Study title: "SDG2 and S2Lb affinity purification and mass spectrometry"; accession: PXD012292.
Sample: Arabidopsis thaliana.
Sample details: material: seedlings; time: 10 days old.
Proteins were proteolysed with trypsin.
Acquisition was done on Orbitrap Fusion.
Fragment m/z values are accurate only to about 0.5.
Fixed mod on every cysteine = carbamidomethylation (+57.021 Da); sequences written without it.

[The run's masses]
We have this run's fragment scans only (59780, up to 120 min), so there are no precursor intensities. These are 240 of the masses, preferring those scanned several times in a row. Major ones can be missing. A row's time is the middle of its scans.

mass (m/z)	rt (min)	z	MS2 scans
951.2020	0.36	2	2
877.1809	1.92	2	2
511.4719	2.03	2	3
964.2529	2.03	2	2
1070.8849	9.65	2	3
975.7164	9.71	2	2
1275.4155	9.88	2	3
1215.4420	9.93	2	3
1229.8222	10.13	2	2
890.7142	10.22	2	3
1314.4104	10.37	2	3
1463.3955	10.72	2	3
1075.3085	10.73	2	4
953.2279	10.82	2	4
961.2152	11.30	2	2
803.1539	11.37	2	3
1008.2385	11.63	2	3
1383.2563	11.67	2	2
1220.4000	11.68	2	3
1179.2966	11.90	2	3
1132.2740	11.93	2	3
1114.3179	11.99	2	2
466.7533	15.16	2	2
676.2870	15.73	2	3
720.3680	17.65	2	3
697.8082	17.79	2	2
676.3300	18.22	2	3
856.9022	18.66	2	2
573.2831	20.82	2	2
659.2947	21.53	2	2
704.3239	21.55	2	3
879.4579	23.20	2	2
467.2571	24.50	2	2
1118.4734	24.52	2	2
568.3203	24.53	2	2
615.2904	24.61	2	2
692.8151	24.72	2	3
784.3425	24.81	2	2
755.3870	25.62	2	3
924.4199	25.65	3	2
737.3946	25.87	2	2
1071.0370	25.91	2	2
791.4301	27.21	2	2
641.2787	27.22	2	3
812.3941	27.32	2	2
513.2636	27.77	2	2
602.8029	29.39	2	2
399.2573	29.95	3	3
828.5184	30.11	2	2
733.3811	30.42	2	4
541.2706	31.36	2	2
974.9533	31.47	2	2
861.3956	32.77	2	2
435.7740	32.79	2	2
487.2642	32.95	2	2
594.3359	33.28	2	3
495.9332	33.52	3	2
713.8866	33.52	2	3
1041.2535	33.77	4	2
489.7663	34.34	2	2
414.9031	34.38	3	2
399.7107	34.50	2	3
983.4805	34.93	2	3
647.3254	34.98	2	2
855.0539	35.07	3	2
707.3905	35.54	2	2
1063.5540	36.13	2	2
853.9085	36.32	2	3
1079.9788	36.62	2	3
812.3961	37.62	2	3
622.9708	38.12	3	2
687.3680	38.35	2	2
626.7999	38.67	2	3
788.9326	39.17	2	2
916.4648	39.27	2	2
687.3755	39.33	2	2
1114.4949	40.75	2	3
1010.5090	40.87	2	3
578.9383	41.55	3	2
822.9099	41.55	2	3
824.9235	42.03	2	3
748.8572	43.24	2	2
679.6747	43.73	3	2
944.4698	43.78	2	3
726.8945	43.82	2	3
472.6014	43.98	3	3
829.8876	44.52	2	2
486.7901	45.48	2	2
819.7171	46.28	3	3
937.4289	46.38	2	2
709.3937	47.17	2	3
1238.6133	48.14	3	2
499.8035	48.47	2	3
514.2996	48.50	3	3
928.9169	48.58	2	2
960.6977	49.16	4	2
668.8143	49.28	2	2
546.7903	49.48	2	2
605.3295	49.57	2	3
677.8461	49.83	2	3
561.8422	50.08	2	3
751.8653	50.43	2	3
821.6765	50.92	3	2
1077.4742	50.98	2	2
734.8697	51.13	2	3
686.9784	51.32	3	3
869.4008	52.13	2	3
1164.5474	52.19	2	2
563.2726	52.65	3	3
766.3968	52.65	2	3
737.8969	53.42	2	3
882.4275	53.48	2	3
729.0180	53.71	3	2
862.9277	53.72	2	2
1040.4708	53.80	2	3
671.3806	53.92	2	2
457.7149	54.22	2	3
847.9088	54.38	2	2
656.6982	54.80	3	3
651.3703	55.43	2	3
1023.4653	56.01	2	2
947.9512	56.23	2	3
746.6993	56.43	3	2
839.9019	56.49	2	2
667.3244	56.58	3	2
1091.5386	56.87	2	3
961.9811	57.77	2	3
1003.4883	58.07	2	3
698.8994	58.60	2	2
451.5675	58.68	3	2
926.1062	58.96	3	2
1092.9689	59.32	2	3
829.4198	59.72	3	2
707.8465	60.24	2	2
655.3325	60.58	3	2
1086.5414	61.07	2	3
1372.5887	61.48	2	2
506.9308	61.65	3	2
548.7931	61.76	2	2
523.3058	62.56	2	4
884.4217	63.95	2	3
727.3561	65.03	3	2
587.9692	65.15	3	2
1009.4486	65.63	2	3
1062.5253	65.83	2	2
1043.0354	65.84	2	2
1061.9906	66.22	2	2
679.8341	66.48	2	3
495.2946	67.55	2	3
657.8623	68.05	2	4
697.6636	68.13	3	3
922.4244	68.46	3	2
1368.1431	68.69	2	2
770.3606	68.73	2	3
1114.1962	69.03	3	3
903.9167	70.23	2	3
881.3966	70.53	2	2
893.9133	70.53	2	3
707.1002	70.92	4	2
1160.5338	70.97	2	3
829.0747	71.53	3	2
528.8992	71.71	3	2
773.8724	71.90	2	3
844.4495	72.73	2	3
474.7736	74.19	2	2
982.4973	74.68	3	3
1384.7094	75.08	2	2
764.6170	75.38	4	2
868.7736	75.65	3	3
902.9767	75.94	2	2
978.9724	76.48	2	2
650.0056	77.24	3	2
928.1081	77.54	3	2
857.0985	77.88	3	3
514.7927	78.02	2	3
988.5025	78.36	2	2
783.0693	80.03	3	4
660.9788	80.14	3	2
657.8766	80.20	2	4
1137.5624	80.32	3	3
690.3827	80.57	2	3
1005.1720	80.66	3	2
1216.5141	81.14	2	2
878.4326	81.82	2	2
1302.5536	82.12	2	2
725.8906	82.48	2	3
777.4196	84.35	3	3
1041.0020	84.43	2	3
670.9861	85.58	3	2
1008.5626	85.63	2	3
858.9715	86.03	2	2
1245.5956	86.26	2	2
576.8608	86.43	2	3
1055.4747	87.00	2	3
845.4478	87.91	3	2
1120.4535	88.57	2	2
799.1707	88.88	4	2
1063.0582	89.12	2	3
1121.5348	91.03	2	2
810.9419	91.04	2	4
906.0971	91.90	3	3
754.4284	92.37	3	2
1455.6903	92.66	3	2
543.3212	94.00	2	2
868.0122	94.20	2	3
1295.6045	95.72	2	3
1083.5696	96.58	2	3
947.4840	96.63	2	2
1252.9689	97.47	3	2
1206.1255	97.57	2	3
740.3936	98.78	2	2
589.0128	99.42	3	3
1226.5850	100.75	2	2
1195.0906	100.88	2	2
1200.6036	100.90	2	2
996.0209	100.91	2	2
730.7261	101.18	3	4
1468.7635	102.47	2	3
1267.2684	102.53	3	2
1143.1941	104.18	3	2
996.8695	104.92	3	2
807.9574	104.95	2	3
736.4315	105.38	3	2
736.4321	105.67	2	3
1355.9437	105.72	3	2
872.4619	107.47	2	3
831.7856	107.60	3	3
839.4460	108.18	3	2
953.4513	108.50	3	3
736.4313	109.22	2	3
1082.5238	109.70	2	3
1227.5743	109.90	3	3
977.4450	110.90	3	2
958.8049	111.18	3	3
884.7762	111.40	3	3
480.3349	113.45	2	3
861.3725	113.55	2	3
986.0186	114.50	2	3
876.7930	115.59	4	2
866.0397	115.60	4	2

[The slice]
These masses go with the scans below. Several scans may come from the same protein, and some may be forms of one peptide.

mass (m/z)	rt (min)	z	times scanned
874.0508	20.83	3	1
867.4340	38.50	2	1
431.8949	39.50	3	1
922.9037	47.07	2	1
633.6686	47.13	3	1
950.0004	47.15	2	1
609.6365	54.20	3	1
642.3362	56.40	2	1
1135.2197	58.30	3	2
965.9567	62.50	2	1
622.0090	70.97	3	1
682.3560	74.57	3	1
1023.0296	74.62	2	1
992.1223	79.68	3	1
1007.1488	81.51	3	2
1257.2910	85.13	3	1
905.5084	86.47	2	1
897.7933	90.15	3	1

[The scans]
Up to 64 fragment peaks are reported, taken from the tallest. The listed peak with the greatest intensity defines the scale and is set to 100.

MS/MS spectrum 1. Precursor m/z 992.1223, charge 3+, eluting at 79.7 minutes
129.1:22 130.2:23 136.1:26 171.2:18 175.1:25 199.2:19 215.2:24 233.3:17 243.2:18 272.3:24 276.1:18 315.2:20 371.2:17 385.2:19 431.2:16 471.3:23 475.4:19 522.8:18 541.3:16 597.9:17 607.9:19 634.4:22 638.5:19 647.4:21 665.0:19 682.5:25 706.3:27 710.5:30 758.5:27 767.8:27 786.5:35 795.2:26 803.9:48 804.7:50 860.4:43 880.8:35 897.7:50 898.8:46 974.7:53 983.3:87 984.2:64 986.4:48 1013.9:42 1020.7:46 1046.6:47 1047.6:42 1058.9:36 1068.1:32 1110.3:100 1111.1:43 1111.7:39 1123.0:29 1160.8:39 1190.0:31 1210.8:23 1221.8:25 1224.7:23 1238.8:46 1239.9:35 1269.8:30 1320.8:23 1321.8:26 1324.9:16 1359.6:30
Ions assigned: no ion series assigned
Top candidate: not identified

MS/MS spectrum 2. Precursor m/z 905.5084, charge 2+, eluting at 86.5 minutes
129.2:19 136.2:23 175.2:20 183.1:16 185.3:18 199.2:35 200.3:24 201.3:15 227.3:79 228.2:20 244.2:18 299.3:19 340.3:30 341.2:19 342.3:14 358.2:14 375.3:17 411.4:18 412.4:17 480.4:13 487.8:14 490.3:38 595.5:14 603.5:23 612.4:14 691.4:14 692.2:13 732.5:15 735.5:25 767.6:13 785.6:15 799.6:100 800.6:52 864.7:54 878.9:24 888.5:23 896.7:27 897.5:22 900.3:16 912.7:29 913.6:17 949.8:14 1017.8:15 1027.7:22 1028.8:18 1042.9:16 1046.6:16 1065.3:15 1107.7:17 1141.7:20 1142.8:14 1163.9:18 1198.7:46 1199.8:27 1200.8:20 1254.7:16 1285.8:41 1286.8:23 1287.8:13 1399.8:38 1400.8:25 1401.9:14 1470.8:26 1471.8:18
Ions assigned:
175.2	y1 +R
375.3	y3 +LS
490.3	y4 +D
603.5	y5 +I
799.6	y7 +PV
912.7	y8 +L
1027.7	y9 +D
1141.7	y10 +N
1198.7	y11 +G
1285.8	y12 +S
1399.8	y13 +N
1470.8	y14 +A
227.3	b2 +LL
340.3	b3 +I
411.4	b4 +A
612.4	b6 +NS
244.2	y2-H2O
358.2	y3-NH3
595.5	b6-NH3
199.2	a2
896.7	prec-H2O^2
800.6	y7 iso1
913.6	y8 iso1
1028.8	y9 iso1
1142.8	y10 iso1
1199.8	y11 iso1
1286.8	y12 iso1
1400.8	y13 iso1
1471.8	y14 iso1
Top candidate: LLIANSGNDLPVIDLSR, near certain, 99%

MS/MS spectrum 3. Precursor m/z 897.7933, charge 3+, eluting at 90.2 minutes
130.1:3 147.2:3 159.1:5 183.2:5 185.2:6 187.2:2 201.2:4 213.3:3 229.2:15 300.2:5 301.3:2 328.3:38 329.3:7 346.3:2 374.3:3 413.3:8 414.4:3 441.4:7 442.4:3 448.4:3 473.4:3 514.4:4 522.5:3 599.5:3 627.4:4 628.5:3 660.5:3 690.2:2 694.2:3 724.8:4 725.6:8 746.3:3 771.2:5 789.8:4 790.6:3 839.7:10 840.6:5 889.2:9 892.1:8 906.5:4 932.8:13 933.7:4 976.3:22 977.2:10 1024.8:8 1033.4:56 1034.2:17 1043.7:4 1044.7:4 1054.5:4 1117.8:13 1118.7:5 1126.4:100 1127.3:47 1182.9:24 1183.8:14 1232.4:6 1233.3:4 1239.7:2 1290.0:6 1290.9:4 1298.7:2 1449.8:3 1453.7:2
Ions assigned:
147.2	y1 +K
374.3	y4 +GGL
1043.7	y10
522.5	y10^2
690.2	y13^2 +YGD
1449.8	y14 +A
725.6	y14^2
889.2	y17^2 +VVE
932.8	y18^2 +S
976.3	y19^2 +S
1033.4	y20^2 +N
1126.4	y21^2 +W
1182.9	y22^2 +I
1232.4	y23^2 +V
1290.0	y24^2 +D
229.2	b2 +ID
328.3	b3 +V
441.4	b4 +I
627.4	b5 +W
130.1	y1-NH3
201.2	a2
413.3	a4
839.7	y16^2 or y8-H2O
892.1	prec-H2O^3
159.1	imm. W
442.4	b4 iso1
Top candidate: IDVIWNSSVVEAYGDGERDVLGGLK, near certain, 99%

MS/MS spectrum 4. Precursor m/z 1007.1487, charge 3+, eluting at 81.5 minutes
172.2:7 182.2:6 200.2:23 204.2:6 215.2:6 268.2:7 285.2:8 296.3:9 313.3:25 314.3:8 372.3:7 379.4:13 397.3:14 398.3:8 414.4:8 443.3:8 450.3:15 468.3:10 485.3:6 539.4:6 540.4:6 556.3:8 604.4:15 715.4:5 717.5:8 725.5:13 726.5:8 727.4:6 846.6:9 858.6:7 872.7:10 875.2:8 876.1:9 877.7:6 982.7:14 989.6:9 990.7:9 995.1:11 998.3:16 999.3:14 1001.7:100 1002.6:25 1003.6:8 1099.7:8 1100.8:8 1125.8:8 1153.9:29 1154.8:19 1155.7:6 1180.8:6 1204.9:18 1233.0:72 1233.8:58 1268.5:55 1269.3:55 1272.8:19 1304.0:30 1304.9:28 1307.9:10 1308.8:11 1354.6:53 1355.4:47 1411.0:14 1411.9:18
Ions assigned:
204.2	y2 +GK
604.4	y6
717.5	y7 +I
846.6	y8 +E
1153.9	y21^2
1233.0	y23^2 +GT
1268.5	y24^2 +A
1304.0	y25^2 +A
1354.6	y26^2 +T
1411.0	y27^2 +I
200.2	b2 +QA
313.3	b3 +I
414.4	b4 +T
485.3	b5 +A
556.3	b6 +A
443.3	y4-NH3
182.2	b2-H2O
296.3	b3-NH3
397.3	b4-NH3
468.3	b5-NH3
539.4	b6-NH3
172.2	a2
285.2	a3
Top candidate: QAITAAGTGCMAALDAEHYLQEIGSQQGK, very likely, 90%

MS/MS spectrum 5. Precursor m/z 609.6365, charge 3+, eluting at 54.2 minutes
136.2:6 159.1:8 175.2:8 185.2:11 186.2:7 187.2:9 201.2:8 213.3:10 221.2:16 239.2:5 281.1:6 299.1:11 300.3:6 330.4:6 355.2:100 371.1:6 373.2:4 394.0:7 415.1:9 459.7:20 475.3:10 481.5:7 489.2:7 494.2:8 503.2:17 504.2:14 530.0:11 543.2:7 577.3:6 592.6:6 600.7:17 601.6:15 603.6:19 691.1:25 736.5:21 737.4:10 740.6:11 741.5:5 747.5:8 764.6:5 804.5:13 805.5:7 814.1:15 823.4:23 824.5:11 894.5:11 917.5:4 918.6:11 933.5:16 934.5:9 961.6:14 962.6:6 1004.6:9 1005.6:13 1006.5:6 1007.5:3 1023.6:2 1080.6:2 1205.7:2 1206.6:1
Ions assigned:
175.2	y1 +R
475.3	y3 +WN
736.5	y6 +GGF
823.4	y7 +S
894.5	y8 +A
1023.6	y9 +E
1080.6	y10 +G
747.5	b7
804.5	b8 +G
933.5	b9 +E
1004.6	b10 +A
1205.7	b13 +SGG
503.2	b10^2 or y9-H2O^2
603.6	b13^2 or b5
159.1	imm. W
737.4	y6 iso1
824.5	y7 iso1
934.5	b9 iso1
Top candidate: RLSFVGSGEASGGFWNR, near certain, 99%

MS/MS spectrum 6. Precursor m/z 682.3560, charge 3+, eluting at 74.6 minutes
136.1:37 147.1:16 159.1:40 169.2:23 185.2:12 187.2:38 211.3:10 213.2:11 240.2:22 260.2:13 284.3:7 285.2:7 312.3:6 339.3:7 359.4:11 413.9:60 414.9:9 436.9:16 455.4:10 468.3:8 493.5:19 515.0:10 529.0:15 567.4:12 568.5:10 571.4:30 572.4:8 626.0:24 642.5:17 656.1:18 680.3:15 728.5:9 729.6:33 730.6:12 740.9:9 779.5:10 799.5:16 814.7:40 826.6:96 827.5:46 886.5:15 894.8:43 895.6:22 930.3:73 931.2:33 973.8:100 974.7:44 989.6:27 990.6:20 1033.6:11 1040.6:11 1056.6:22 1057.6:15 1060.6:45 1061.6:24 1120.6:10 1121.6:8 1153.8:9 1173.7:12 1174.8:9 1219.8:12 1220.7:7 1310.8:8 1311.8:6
Ions assigned:
147.1	y1 +K
260.2	y2 +L
359.4	y3 +V
571.4	y5 +PD
642.5	y6 +A
826.6	y8 +PS
413.9	y8^2
989.6	y9 +Y
1060.6	y10 +A
1173.7	y11 +I
1310.8	y12 +H
656.1	y12^2
814.7	y15^2 +GIF
894.8	y16^2 +C
930.3	y17^2 +A
973.8	y18^2 +S
187.2	b2 +VS
436.9	b8^2
493.5	b9^2 +I
1056.6	b10 +A
529.0	b10^2
1219.8	b11 +Y
169.2	b2-H2O
240.2	b3-H2O
159.1	a2
729.6	y7 or y13^2
136.1	imm. Y
572.4	y5 iso1
827.5	y8 iso1
990.6	y9 iso1
1057.6	b10 iso1
1061.6	y10 iso1
1174.8	y11 iso1
1220.7	b11 iso1
1311.8	y12 iso1
Top candidate: VSACGIFHIAYPSAPDVLK, near certain, 99%

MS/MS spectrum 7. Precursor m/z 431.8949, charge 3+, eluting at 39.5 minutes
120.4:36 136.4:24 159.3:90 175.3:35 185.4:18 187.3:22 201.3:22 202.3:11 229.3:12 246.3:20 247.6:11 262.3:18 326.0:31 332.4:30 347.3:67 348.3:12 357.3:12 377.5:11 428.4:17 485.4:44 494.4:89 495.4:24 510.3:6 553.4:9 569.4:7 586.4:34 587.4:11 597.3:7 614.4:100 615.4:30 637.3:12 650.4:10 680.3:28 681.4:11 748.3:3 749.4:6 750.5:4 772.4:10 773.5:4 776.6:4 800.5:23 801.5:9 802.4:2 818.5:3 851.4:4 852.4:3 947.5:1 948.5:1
Ions assigned:
175.3	y1 +R
246.3	y2 +A
347.3	y3 +T
494.4	y4 +F
680.3	y5 +W
569.4	y10^2
357.3	b3 +RLS
428.4	b4 +A
485.4	b5 +G
614.4	b6 +E
800.5	b7 +W
947.5	b8 +F
229.3	y2-NH3
597.3	b6-NH3
120.4	imm. F
159.3	imm. W
495.4	y4 iso1
615.4	b6 iso1
681.4	y5 iso1
801.5	b7 iso1
Top candidate: RLSAGEWFTAR, near certain, 99%

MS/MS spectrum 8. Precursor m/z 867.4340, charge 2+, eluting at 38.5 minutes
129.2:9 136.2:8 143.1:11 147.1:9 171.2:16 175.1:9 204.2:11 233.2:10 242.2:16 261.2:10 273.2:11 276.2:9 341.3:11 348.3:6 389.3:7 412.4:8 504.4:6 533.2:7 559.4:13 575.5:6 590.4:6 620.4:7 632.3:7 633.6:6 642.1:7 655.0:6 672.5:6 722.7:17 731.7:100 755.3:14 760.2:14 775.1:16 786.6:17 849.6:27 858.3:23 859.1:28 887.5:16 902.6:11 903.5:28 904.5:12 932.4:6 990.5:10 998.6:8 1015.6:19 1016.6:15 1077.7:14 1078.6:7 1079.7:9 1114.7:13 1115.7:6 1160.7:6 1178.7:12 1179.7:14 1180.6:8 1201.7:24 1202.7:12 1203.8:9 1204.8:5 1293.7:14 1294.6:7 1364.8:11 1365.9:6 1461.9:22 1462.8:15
Ions assigned:
147.1	y1 +K
204.2	y2 +G
341.3	y3 +H
412.4	y4 +A
559.4	y5 +F
672.5	y6 +I
786.6	y7 +N
887.5	y8 +T
1015.6	y9 +Q
1114.7	y10 +V
1201.7	y11 +S
1364.8	y12 +Y
1461.9	y13 +P
731.7	y13^2
273.2	b3 +SGQ
533.2	b5 +PY
620.4	b6 +S
129.2	y1-H2O
998.6	y9-NH3
136.2	imm. Y
1016.6	y9 iso1
1115.7	y10 iso1
1202.7	y11 iso1
1462.8	y13 iso1
Top candidate: SGQPYSVQTNIFAHGK, near certain, 99%

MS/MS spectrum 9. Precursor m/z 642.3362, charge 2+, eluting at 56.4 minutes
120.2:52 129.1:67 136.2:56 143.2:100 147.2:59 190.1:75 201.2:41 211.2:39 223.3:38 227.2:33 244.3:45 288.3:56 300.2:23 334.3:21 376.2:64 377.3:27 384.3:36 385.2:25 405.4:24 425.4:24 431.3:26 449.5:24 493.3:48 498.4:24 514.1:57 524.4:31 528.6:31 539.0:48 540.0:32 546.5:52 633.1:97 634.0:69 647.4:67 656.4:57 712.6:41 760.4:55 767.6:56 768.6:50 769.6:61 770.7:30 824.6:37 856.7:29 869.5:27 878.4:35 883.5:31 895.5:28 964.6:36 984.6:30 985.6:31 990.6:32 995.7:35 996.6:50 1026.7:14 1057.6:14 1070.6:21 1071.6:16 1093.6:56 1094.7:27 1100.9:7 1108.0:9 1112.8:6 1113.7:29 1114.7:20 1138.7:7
Ions assigned:
147.2	y1 +K
493.3	y4 +AQF
656.4	y5 +Y
769.6	y6 +L
883.5	y7 +N
984.6	y8 +T
1113.7	y9 +E
300.2	b3 +GIE
990.6	b9
129.1	y1-H2O
498.4	b5-NH3
143.2	a2
633.1	prec-H2O^2
120.2	imm. F
136.2	imm. Y
770.7	y6 iso1
1114.7	y9 iso1
Top candidate: GIETNLYAQFK, very likely, 95%

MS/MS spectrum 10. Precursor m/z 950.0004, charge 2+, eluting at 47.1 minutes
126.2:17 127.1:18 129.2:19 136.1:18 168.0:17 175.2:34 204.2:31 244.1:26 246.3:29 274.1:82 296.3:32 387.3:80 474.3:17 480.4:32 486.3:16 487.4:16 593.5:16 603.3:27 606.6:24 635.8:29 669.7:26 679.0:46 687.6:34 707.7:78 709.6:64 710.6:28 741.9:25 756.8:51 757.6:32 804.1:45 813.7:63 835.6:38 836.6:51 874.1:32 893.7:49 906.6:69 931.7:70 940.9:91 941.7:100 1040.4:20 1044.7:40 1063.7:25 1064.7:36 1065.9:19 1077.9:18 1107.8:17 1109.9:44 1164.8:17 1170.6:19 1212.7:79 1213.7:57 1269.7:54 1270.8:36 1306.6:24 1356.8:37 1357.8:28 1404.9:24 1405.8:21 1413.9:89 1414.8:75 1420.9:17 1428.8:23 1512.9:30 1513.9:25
Ions assigned:
175.2	y1 +R
480.4	y4 +YAA
593.5	y5 +I
836.6	y8 +TAA
1044.7	y10 +AH
1212.7	y12 +PA
1269.7	y13 +G
635.8	y13^2
1356.8	y14 +S
679.0	y14^2
1413.9	y15 +G
707.7	y15^2
1512.9	y16 +V
813.7	y17^2 +I
893.7	y18^2 +C
274.1	b2 +LC
387.3	b3 +I
486.3	b4 +V
687.6	b7 +GSG
1063.7	b11
1164.8	b12 +T
246.3	y2 or a2
940.9	prec-H2O^2
136.1	imm. Y
1213.7	y12 iso1
1270.8	y13 iso1
1357.8	y14 iso1
1414.8	y15 iso1
1513.9	y16 iso1
Top candidate: LCIVGSGPAAHTAAIYAAR, near certain, 99%

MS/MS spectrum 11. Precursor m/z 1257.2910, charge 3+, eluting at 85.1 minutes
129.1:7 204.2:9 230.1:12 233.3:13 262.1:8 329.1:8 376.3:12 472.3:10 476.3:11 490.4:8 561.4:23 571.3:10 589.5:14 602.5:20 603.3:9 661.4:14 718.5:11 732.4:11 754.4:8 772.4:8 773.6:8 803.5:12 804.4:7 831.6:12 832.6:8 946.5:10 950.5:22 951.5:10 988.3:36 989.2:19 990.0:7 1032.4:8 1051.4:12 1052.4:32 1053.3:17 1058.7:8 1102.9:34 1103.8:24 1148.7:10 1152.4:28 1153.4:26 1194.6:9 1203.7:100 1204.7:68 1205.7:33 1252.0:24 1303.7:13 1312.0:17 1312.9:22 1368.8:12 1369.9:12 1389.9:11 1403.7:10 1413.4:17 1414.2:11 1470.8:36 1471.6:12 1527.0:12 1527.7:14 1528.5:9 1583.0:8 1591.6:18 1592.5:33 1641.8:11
Ions assigned:
262.1	y2 +DK
661.4	y6
732.4	y7 +A
803.5	y8 +A
950.5	y9 +F
1203.7	y12 +PGV
602.5	y12^2
1389.9	y14 +SV
988.3	y20^2
1052.4	y21^2 +K
1102.9	y22^2 +T
1152.4	y23^2 +V
1312.0	y26^2 +GYV
1527.0	y30^2
1591.6	y31^2 +E
376.3	b3 +FLD
490.4	b5 +GG
589.5	b6 +V
718.5	b7 +E
831.6	b8 +L
946.5	b9 +D
1148.7	b11 +SD
1641.8	b33^2
129.1	y1-H2O
571.3	b6-H2O
233.3	a2
561.4	a6
472.3	b5-H2O or y4-NH3
804.4	y8 iso1
832.6	b8 iso1
951.5	y9 iso1
1204.7	y12 iso1
Top candidate: FLDGGVELDSDGYVVTKPGTTQTSVPGVFAAGDVQDK, near certain, 99%

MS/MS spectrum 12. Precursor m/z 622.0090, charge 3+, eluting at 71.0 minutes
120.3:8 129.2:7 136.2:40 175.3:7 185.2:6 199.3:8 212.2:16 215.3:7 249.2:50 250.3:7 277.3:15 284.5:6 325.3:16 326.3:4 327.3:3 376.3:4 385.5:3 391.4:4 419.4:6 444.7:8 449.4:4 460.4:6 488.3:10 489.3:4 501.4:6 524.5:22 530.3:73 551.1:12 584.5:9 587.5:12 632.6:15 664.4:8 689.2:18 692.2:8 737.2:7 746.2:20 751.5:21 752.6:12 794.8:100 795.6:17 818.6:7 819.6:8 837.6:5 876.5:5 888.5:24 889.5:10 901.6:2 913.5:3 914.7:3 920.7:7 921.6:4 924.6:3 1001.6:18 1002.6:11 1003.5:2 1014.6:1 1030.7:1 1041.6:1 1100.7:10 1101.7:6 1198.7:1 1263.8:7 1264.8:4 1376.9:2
Ions assigned:
175.3	y1 +R
664.4	y5
751.5	y6 +S
376.3	y6^2
888.5	y7 +H
444.7	y7^2
1001.6	y8 +I
501.4	y8^2
1100.7	y9 +V
551.1	y9^2
1263.8	y10 +Y
632.6	y10^2
1376.9	y11 +L
689.2	y11^2
746.2	y12^2 +N
794.8	y13^2 +P
530.3	y13^3
277.3	b2 +IY
488.3	b4 +PN
249.2	a2
584.5	y14^3 or b5-NH3
120.3	imm. F
136.2	imm. Y
489.3	b4 iso1
752.6	y6 iso1
889.5	y7 iso1
1002.6	y8 iso1
1101.7	y9 iso1
1264.8	y10 iso1
Top candidate: IYPNLYVIHSTFQIR, near certain, 99%

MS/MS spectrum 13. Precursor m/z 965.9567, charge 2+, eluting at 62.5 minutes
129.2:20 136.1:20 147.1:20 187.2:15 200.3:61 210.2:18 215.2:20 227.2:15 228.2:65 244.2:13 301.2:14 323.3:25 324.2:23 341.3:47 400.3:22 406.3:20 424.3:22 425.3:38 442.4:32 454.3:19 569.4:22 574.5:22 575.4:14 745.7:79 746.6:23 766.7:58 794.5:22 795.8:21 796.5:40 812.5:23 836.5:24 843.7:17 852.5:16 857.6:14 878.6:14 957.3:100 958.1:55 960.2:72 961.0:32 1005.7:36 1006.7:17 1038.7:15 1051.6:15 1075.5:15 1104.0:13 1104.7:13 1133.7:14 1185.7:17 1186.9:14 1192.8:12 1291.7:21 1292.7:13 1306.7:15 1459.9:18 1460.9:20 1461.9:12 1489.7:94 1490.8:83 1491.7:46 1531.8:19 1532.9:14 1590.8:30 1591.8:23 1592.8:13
Ions assigned:
147.1	y1 +K
454.3	y3 +FC
569.4	y4 +D
812.5	y7 +SGV
1291.7	y11
1489.7	y13 +PT
745.7	y13^2
1590.8	y14 +T
852.5	y15^2 +I
228.2	b2 +QV
341.3	b3 +I
442.4	b4 +T
857.6	b8
129.2	y1-H2O
210.2	b2-H2O
323.3	b3-H2O
424.3	b4-H2O
425.3	b4-NH3
200.3	a2
957.3	prec-H2O^2
136.1	imm. Y
1292.7	y11 iso1
1490.8	y13 iso1
1591.8	y14 iso1
Top candidate: QVITPTGCVYSGVDFCK, near certain, 99%

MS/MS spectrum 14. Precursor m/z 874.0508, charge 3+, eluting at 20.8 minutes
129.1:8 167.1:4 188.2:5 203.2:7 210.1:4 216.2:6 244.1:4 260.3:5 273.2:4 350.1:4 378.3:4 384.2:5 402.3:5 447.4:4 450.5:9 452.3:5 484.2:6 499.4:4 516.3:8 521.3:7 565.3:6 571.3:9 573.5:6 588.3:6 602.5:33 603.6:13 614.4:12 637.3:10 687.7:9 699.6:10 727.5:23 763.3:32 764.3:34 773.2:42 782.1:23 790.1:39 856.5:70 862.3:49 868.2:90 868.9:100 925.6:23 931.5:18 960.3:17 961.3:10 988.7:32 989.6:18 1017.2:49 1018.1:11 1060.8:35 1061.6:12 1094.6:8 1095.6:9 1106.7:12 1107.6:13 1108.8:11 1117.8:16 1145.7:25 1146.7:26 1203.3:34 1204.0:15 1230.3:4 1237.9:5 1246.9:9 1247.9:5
Ions assigned:
602.5	y17^3
931.5	y18^2 +G
960.3	y19^2 +G
988.7	y20^2 +G
1017.2	y21^2 +G
1060.8	y22^2 +S
1117.8	y23^2 +N
1203.3	y26^2 +GGG
1246.9	y27^2 +S
216.2	b2 +QS
273.2	b3 +G
588.3	b7
782.1	b18^2
1145.7	b25^2
129.1	y1-H2O
484.2	b6-NH3
571.3	b7-NH3
773.2	b18-H2O^2
925.6	b21-H2O^2
188.2	a2
764.3	b25^3 or y24^3
868.2	prec-H2O^3
Top candidate: QSGGGNSGGGGGGGRPCYSCGEVGHLAK, very likely, 90%

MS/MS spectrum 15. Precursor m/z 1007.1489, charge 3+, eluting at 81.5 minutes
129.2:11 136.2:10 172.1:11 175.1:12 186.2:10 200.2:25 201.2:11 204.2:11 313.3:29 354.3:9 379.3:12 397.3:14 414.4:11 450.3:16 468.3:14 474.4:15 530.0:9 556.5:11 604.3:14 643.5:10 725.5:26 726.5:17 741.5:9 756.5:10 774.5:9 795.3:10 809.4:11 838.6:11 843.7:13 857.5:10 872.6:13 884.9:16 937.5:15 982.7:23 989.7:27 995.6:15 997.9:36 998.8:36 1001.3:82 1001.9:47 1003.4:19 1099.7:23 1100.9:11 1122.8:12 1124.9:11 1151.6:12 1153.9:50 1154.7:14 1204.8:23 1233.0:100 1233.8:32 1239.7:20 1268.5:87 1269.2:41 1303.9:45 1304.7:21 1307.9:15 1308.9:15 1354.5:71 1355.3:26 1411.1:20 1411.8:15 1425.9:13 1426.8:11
Same precursor as scan 4 and at about the same time. The peaks in common include that scan's y2, y6, y21^2, y23^2, y24^2, y25^2, y26^2 and y27^2.
Ions assigned:
204.2	y2 +GK
604.3	y6
1124.9	y20^2
1153.9	y21^2 +G
1233.0	y23^2 +GT
1268.5	y24^2 +A
1303.9	y25^2 +A
1354.5	y26^2 +T
1411.1	y27^2 +I
200.2	b2 +QA
313.3	b3 +I
414.4	b4 +T
556.5	b6 +AA
129.2	y1-H2O
186.2	y2-H2O
397.3	b4-NH3
468.3	b5-NH3
172.1	a2
1001.3	prec-H2O^3
136.2	imm. Y
Top candidate: QAITAAGTGCMAALDAEHYLQEIGSQQGK, very likely, 90%

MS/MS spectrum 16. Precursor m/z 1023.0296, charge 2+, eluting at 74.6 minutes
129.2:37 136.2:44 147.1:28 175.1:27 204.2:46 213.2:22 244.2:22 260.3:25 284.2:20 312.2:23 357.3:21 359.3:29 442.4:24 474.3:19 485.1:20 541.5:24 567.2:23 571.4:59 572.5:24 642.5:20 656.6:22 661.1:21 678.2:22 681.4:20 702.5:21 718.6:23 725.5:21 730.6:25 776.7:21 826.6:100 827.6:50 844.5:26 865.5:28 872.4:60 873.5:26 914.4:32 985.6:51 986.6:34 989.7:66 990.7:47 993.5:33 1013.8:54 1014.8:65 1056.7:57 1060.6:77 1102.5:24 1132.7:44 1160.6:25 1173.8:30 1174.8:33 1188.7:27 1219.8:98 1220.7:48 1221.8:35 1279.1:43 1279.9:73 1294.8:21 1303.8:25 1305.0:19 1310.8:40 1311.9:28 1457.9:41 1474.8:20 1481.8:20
Same neutral mass as scan 6, at another charge and at about the same time. Shared peaks include scan 6's y3, y5, y6, y8, y9, y10, y11 and y12.
Ions assigned:
147.1	y1 +K
260.3	y2 +L
359.3	y3 +V
474.3	y4 +D
571.4	y5 +P
642.5	y6 +A
826.6	y8 +PS
989.7	y9 +Y
1060.6	y10 +A
1173.8	y11 +I
1310.8	y12 +H
1457.9	y13 +F
872.4	b8
985.6	b9 +I
1056.7	b10 +A
1219.8	b11 +Y
702.5	b13^2 +PS
1474.8	b14 +A
129.2	y1-H2O
844.5	a8
1013.8	prec-H2O^2
136.2	imm. Y
572.5	y5 iso1
827.6	y8 iso1
873.5	b8 iso1
986.6	b9 iso1
990.7	y9 iso1
1220.7	b11 iso1
1311.9	y12 iso1
Top candidate: VSACGIFHIAYPSAPDVLK, near certain, 99%

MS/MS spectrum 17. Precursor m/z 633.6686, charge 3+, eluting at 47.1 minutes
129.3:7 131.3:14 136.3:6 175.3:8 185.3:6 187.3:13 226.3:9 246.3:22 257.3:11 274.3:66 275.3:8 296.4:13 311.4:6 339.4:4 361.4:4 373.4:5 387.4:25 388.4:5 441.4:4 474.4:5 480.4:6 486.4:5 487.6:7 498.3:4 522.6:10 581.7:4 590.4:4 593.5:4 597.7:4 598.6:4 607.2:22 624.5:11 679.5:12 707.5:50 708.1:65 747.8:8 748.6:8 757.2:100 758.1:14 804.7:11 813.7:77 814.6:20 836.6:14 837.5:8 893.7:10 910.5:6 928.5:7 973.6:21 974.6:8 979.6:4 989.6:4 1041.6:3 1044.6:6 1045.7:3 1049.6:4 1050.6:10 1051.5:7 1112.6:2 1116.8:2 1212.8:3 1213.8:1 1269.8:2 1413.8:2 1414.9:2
The same neutral mass as scan 10, at another charge and at about the same time. The peaks in common include scan 10's y8, y10, y12, y13, y15, y15^2, y17^2 and y18^2.
Ions assigned:
175.3	y1 +R
246.3	y2 +A
480.4	y4 +YA
593.5	y5 +I
836.6	y8 +TAA
973.6	y9 +H
487.6	y9^2
1044.6	y10 +A
1212.8	y12 +PA
607.2	y12^2
1269.8	y13 +G
1413.8	y15 +GS
707.5	y15^2
757.2	y16^2 +V
813.7	y17^2 +I
893.7	y18^2 +C
274.3	b2 +LC
387.4	b3 +I
486.4	b4 +V
804.7	y17-H2O^2
257.3	b2-NH3
136.3	imm. Y
388.4	b3 iso1
837.5	y8 iso1
974.6	y9 iso1
1213.8	y12 iso1
1414.9	y15 iso1
Top candidate: LCIVGSGPAAHTAAIYAAR, near certain, 99%

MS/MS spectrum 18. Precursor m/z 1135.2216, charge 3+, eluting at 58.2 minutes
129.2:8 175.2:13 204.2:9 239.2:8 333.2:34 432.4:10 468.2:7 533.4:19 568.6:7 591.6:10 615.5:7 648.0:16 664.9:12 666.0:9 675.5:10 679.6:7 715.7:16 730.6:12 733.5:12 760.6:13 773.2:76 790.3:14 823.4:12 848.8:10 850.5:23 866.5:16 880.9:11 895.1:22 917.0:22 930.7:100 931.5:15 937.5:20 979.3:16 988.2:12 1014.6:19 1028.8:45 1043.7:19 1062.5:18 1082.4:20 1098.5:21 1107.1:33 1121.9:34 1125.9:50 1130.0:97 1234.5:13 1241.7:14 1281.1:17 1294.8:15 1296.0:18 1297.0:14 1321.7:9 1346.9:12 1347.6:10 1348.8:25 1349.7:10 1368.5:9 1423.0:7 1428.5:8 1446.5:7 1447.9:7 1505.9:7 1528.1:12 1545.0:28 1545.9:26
Ions assigned:
175.2	y1 +R
333.2	y3 +GT
432.4	y4 +V
533.4	y5 +T
733.5	y7 +SL
468.2	y9^2 +NS
1348.8	y12 +WNN
1447.9	y13 +V
773.2	y14^2 +P
988.2	y19^2
1234.5	y23^2
850.5	b8
937.5	b9 +S
664.9	b12^2 +PFF
866.5	b16^2
895.1	b17^2 +G
930.7	b18^2 +A
1028.8	b20^2 +PV
1121.9	b21^2 +W
1043.7	b30^3
239.2	b2-NH3
979.3	b19^2 or y19-H2O^2
1349.7	y12 iso1
Top candidate: VRPSSAHDSPFFTTNSGAPVWNNNSSLTVGTR, near certain, 99%

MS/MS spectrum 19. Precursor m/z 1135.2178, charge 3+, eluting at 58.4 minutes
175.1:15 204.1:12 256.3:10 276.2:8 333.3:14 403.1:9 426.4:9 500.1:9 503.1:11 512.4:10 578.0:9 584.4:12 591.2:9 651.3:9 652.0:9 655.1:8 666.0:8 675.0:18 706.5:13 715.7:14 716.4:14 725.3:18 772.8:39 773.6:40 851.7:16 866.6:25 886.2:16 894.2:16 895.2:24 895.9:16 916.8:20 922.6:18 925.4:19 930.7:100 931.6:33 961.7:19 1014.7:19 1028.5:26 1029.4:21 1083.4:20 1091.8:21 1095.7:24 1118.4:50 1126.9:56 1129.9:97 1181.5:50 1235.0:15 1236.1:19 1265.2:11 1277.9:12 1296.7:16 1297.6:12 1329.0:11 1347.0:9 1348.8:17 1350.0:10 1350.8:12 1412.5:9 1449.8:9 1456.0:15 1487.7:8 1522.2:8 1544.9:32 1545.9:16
Same precursor as scan 18 and at about the same time. The peaks in common include that scan's b16^2, b17^2, b18^2, b20^2, y1, y3, y12 and y14^2.
Ions assigned:
175.1	y1 +R
276.2	y2 +T
333.3	y3 +G
1348.8	y12
675.0	y12^2
1544.9	y14 +PV
772.8	y14^2
1277.9	y24^2
256.3	b2 +VR
1181.5	b11
866.6	b16^2
895.2	b17^2 +G
930.7	b18^2 +A
1028.5	b20^2 +PV
886.2	b17-H2O^2
1350.0	y12 iso1
1545.9	y14 iso1
Top candidate: VRPSSAHDSPFFTTNSGAPVWNNNSSLTVGTR, very likely, 90%

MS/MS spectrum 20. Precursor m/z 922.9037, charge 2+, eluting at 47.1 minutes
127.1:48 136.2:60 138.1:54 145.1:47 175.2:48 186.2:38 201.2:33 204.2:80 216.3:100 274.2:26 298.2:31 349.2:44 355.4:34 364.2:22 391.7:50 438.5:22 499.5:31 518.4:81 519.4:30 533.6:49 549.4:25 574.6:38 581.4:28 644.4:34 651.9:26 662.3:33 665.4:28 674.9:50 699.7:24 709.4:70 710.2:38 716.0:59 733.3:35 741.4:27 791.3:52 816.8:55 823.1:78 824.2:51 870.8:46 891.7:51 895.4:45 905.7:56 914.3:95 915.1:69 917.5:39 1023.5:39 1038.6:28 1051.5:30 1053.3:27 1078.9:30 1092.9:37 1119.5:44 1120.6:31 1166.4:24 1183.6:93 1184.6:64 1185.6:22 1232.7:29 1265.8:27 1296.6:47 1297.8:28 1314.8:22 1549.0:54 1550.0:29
Ions assigned:
175.2	y1 +R
274.2	y2 +V
518.4	y4 +PM(ox)
665.4	y5 +M(ox)
895.4	y7 +DD
1023.5	y8 +Q
1183.6	y9 +C
1296.6	y10 +L
741.4	y12^2 +GQ
823.1	y13^2 +Y
201.2	b2 +SI
364.2	b3 +Y
549.4	b5 +GQ
662.3	b6 +L
1166.4	y9-NH3
644.4	b6-H2O
914.3	prec-H2O^2
136.2	imm. Y
519.4	y4 iso1
1184.6	y9 iso1
1297.8	y10 iso1
Top candidate: SIYGQLCQDDM(ox)PM(ox)VR, near certain, 99%

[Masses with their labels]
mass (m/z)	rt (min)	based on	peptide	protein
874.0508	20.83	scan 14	QSGGGNSGGGGGGGRPCYSCGEVGHLAK	CSP3
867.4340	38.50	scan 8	SGQPYSVQTNIFAHGK	XTH6
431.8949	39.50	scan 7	RLSAGEWFTAR	PP2AA3
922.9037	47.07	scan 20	SIYGQLCQDDM(ox)PM(ox)VR	PP2AA3
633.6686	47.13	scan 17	LCIVGSGPAAHTAAIYAAR	NTR1
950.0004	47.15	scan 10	LCIVGSGPAAHTAAIYAAR	NTR1
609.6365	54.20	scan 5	RLSFVGSGEASGGFWNR	NTR1
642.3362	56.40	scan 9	GIETNLYAQFK	At2g17340
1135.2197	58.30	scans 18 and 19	VRPSSAHDSPFFTTNSGAPVWNNNSSLTVGTR	CAT1
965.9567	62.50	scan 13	QVITPTGCVYSGVDFCK	UKL4
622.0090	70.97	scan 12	IYPNLYVIHSTFQIR	UKL4
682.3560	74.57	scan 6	VSACGIFHIAYPSAPDVLK	PP2AA3
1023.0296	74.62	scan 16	VSACGIFHIAYPSAPDVLK	PP2AA3
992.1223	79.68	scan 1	unknown	-
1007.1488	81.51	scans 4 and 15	QAITAAGTGCMAALDAEHYLQEIGSQQGK	NTR1
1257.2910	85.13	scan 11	FLDGGVELDSDGYVVTKPGTTQTSVPGVFAAGDVQDK	NTR1
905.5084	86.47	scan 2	LLIANSGNDLPVIDLSR	At2g17340
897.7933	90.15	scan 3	IDVIWNSSVVEAYGDGERDVLGGLK	NTR1

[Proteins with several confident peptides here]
- Scans 2 and 9: 2 peptides of Damage-control phosphatase At2g17340 (At2g17340, Q949P3). These scans cover residues 284-300 and 323-333 of its 367 residues.
- Scans 3, 4, 5, 10, 11, 15 and 17: 5 peptides of Thioredoxin reductase 1, mitochondrial (NTR1, Q39243). These scans cover residues 53-71, 168-184, 252-276, 305-341 and 345-373 of its 375 residues.
- Scans 6, 7, 16 and 20: 3 peptides of Serine/threonine-protein phosphatase 2A 65 kDa regulatory subunit A gamma isoform (PP2AA3, Q38951). These scans cover residues 132-161 and 166-180 of its 587 residues.
- Scans 12 and 13: 2 peptides of Uridine kinase-like protein 4 (UKL4, O65583). These scans cover residues 256-270 and 311-327 of its 469 residues.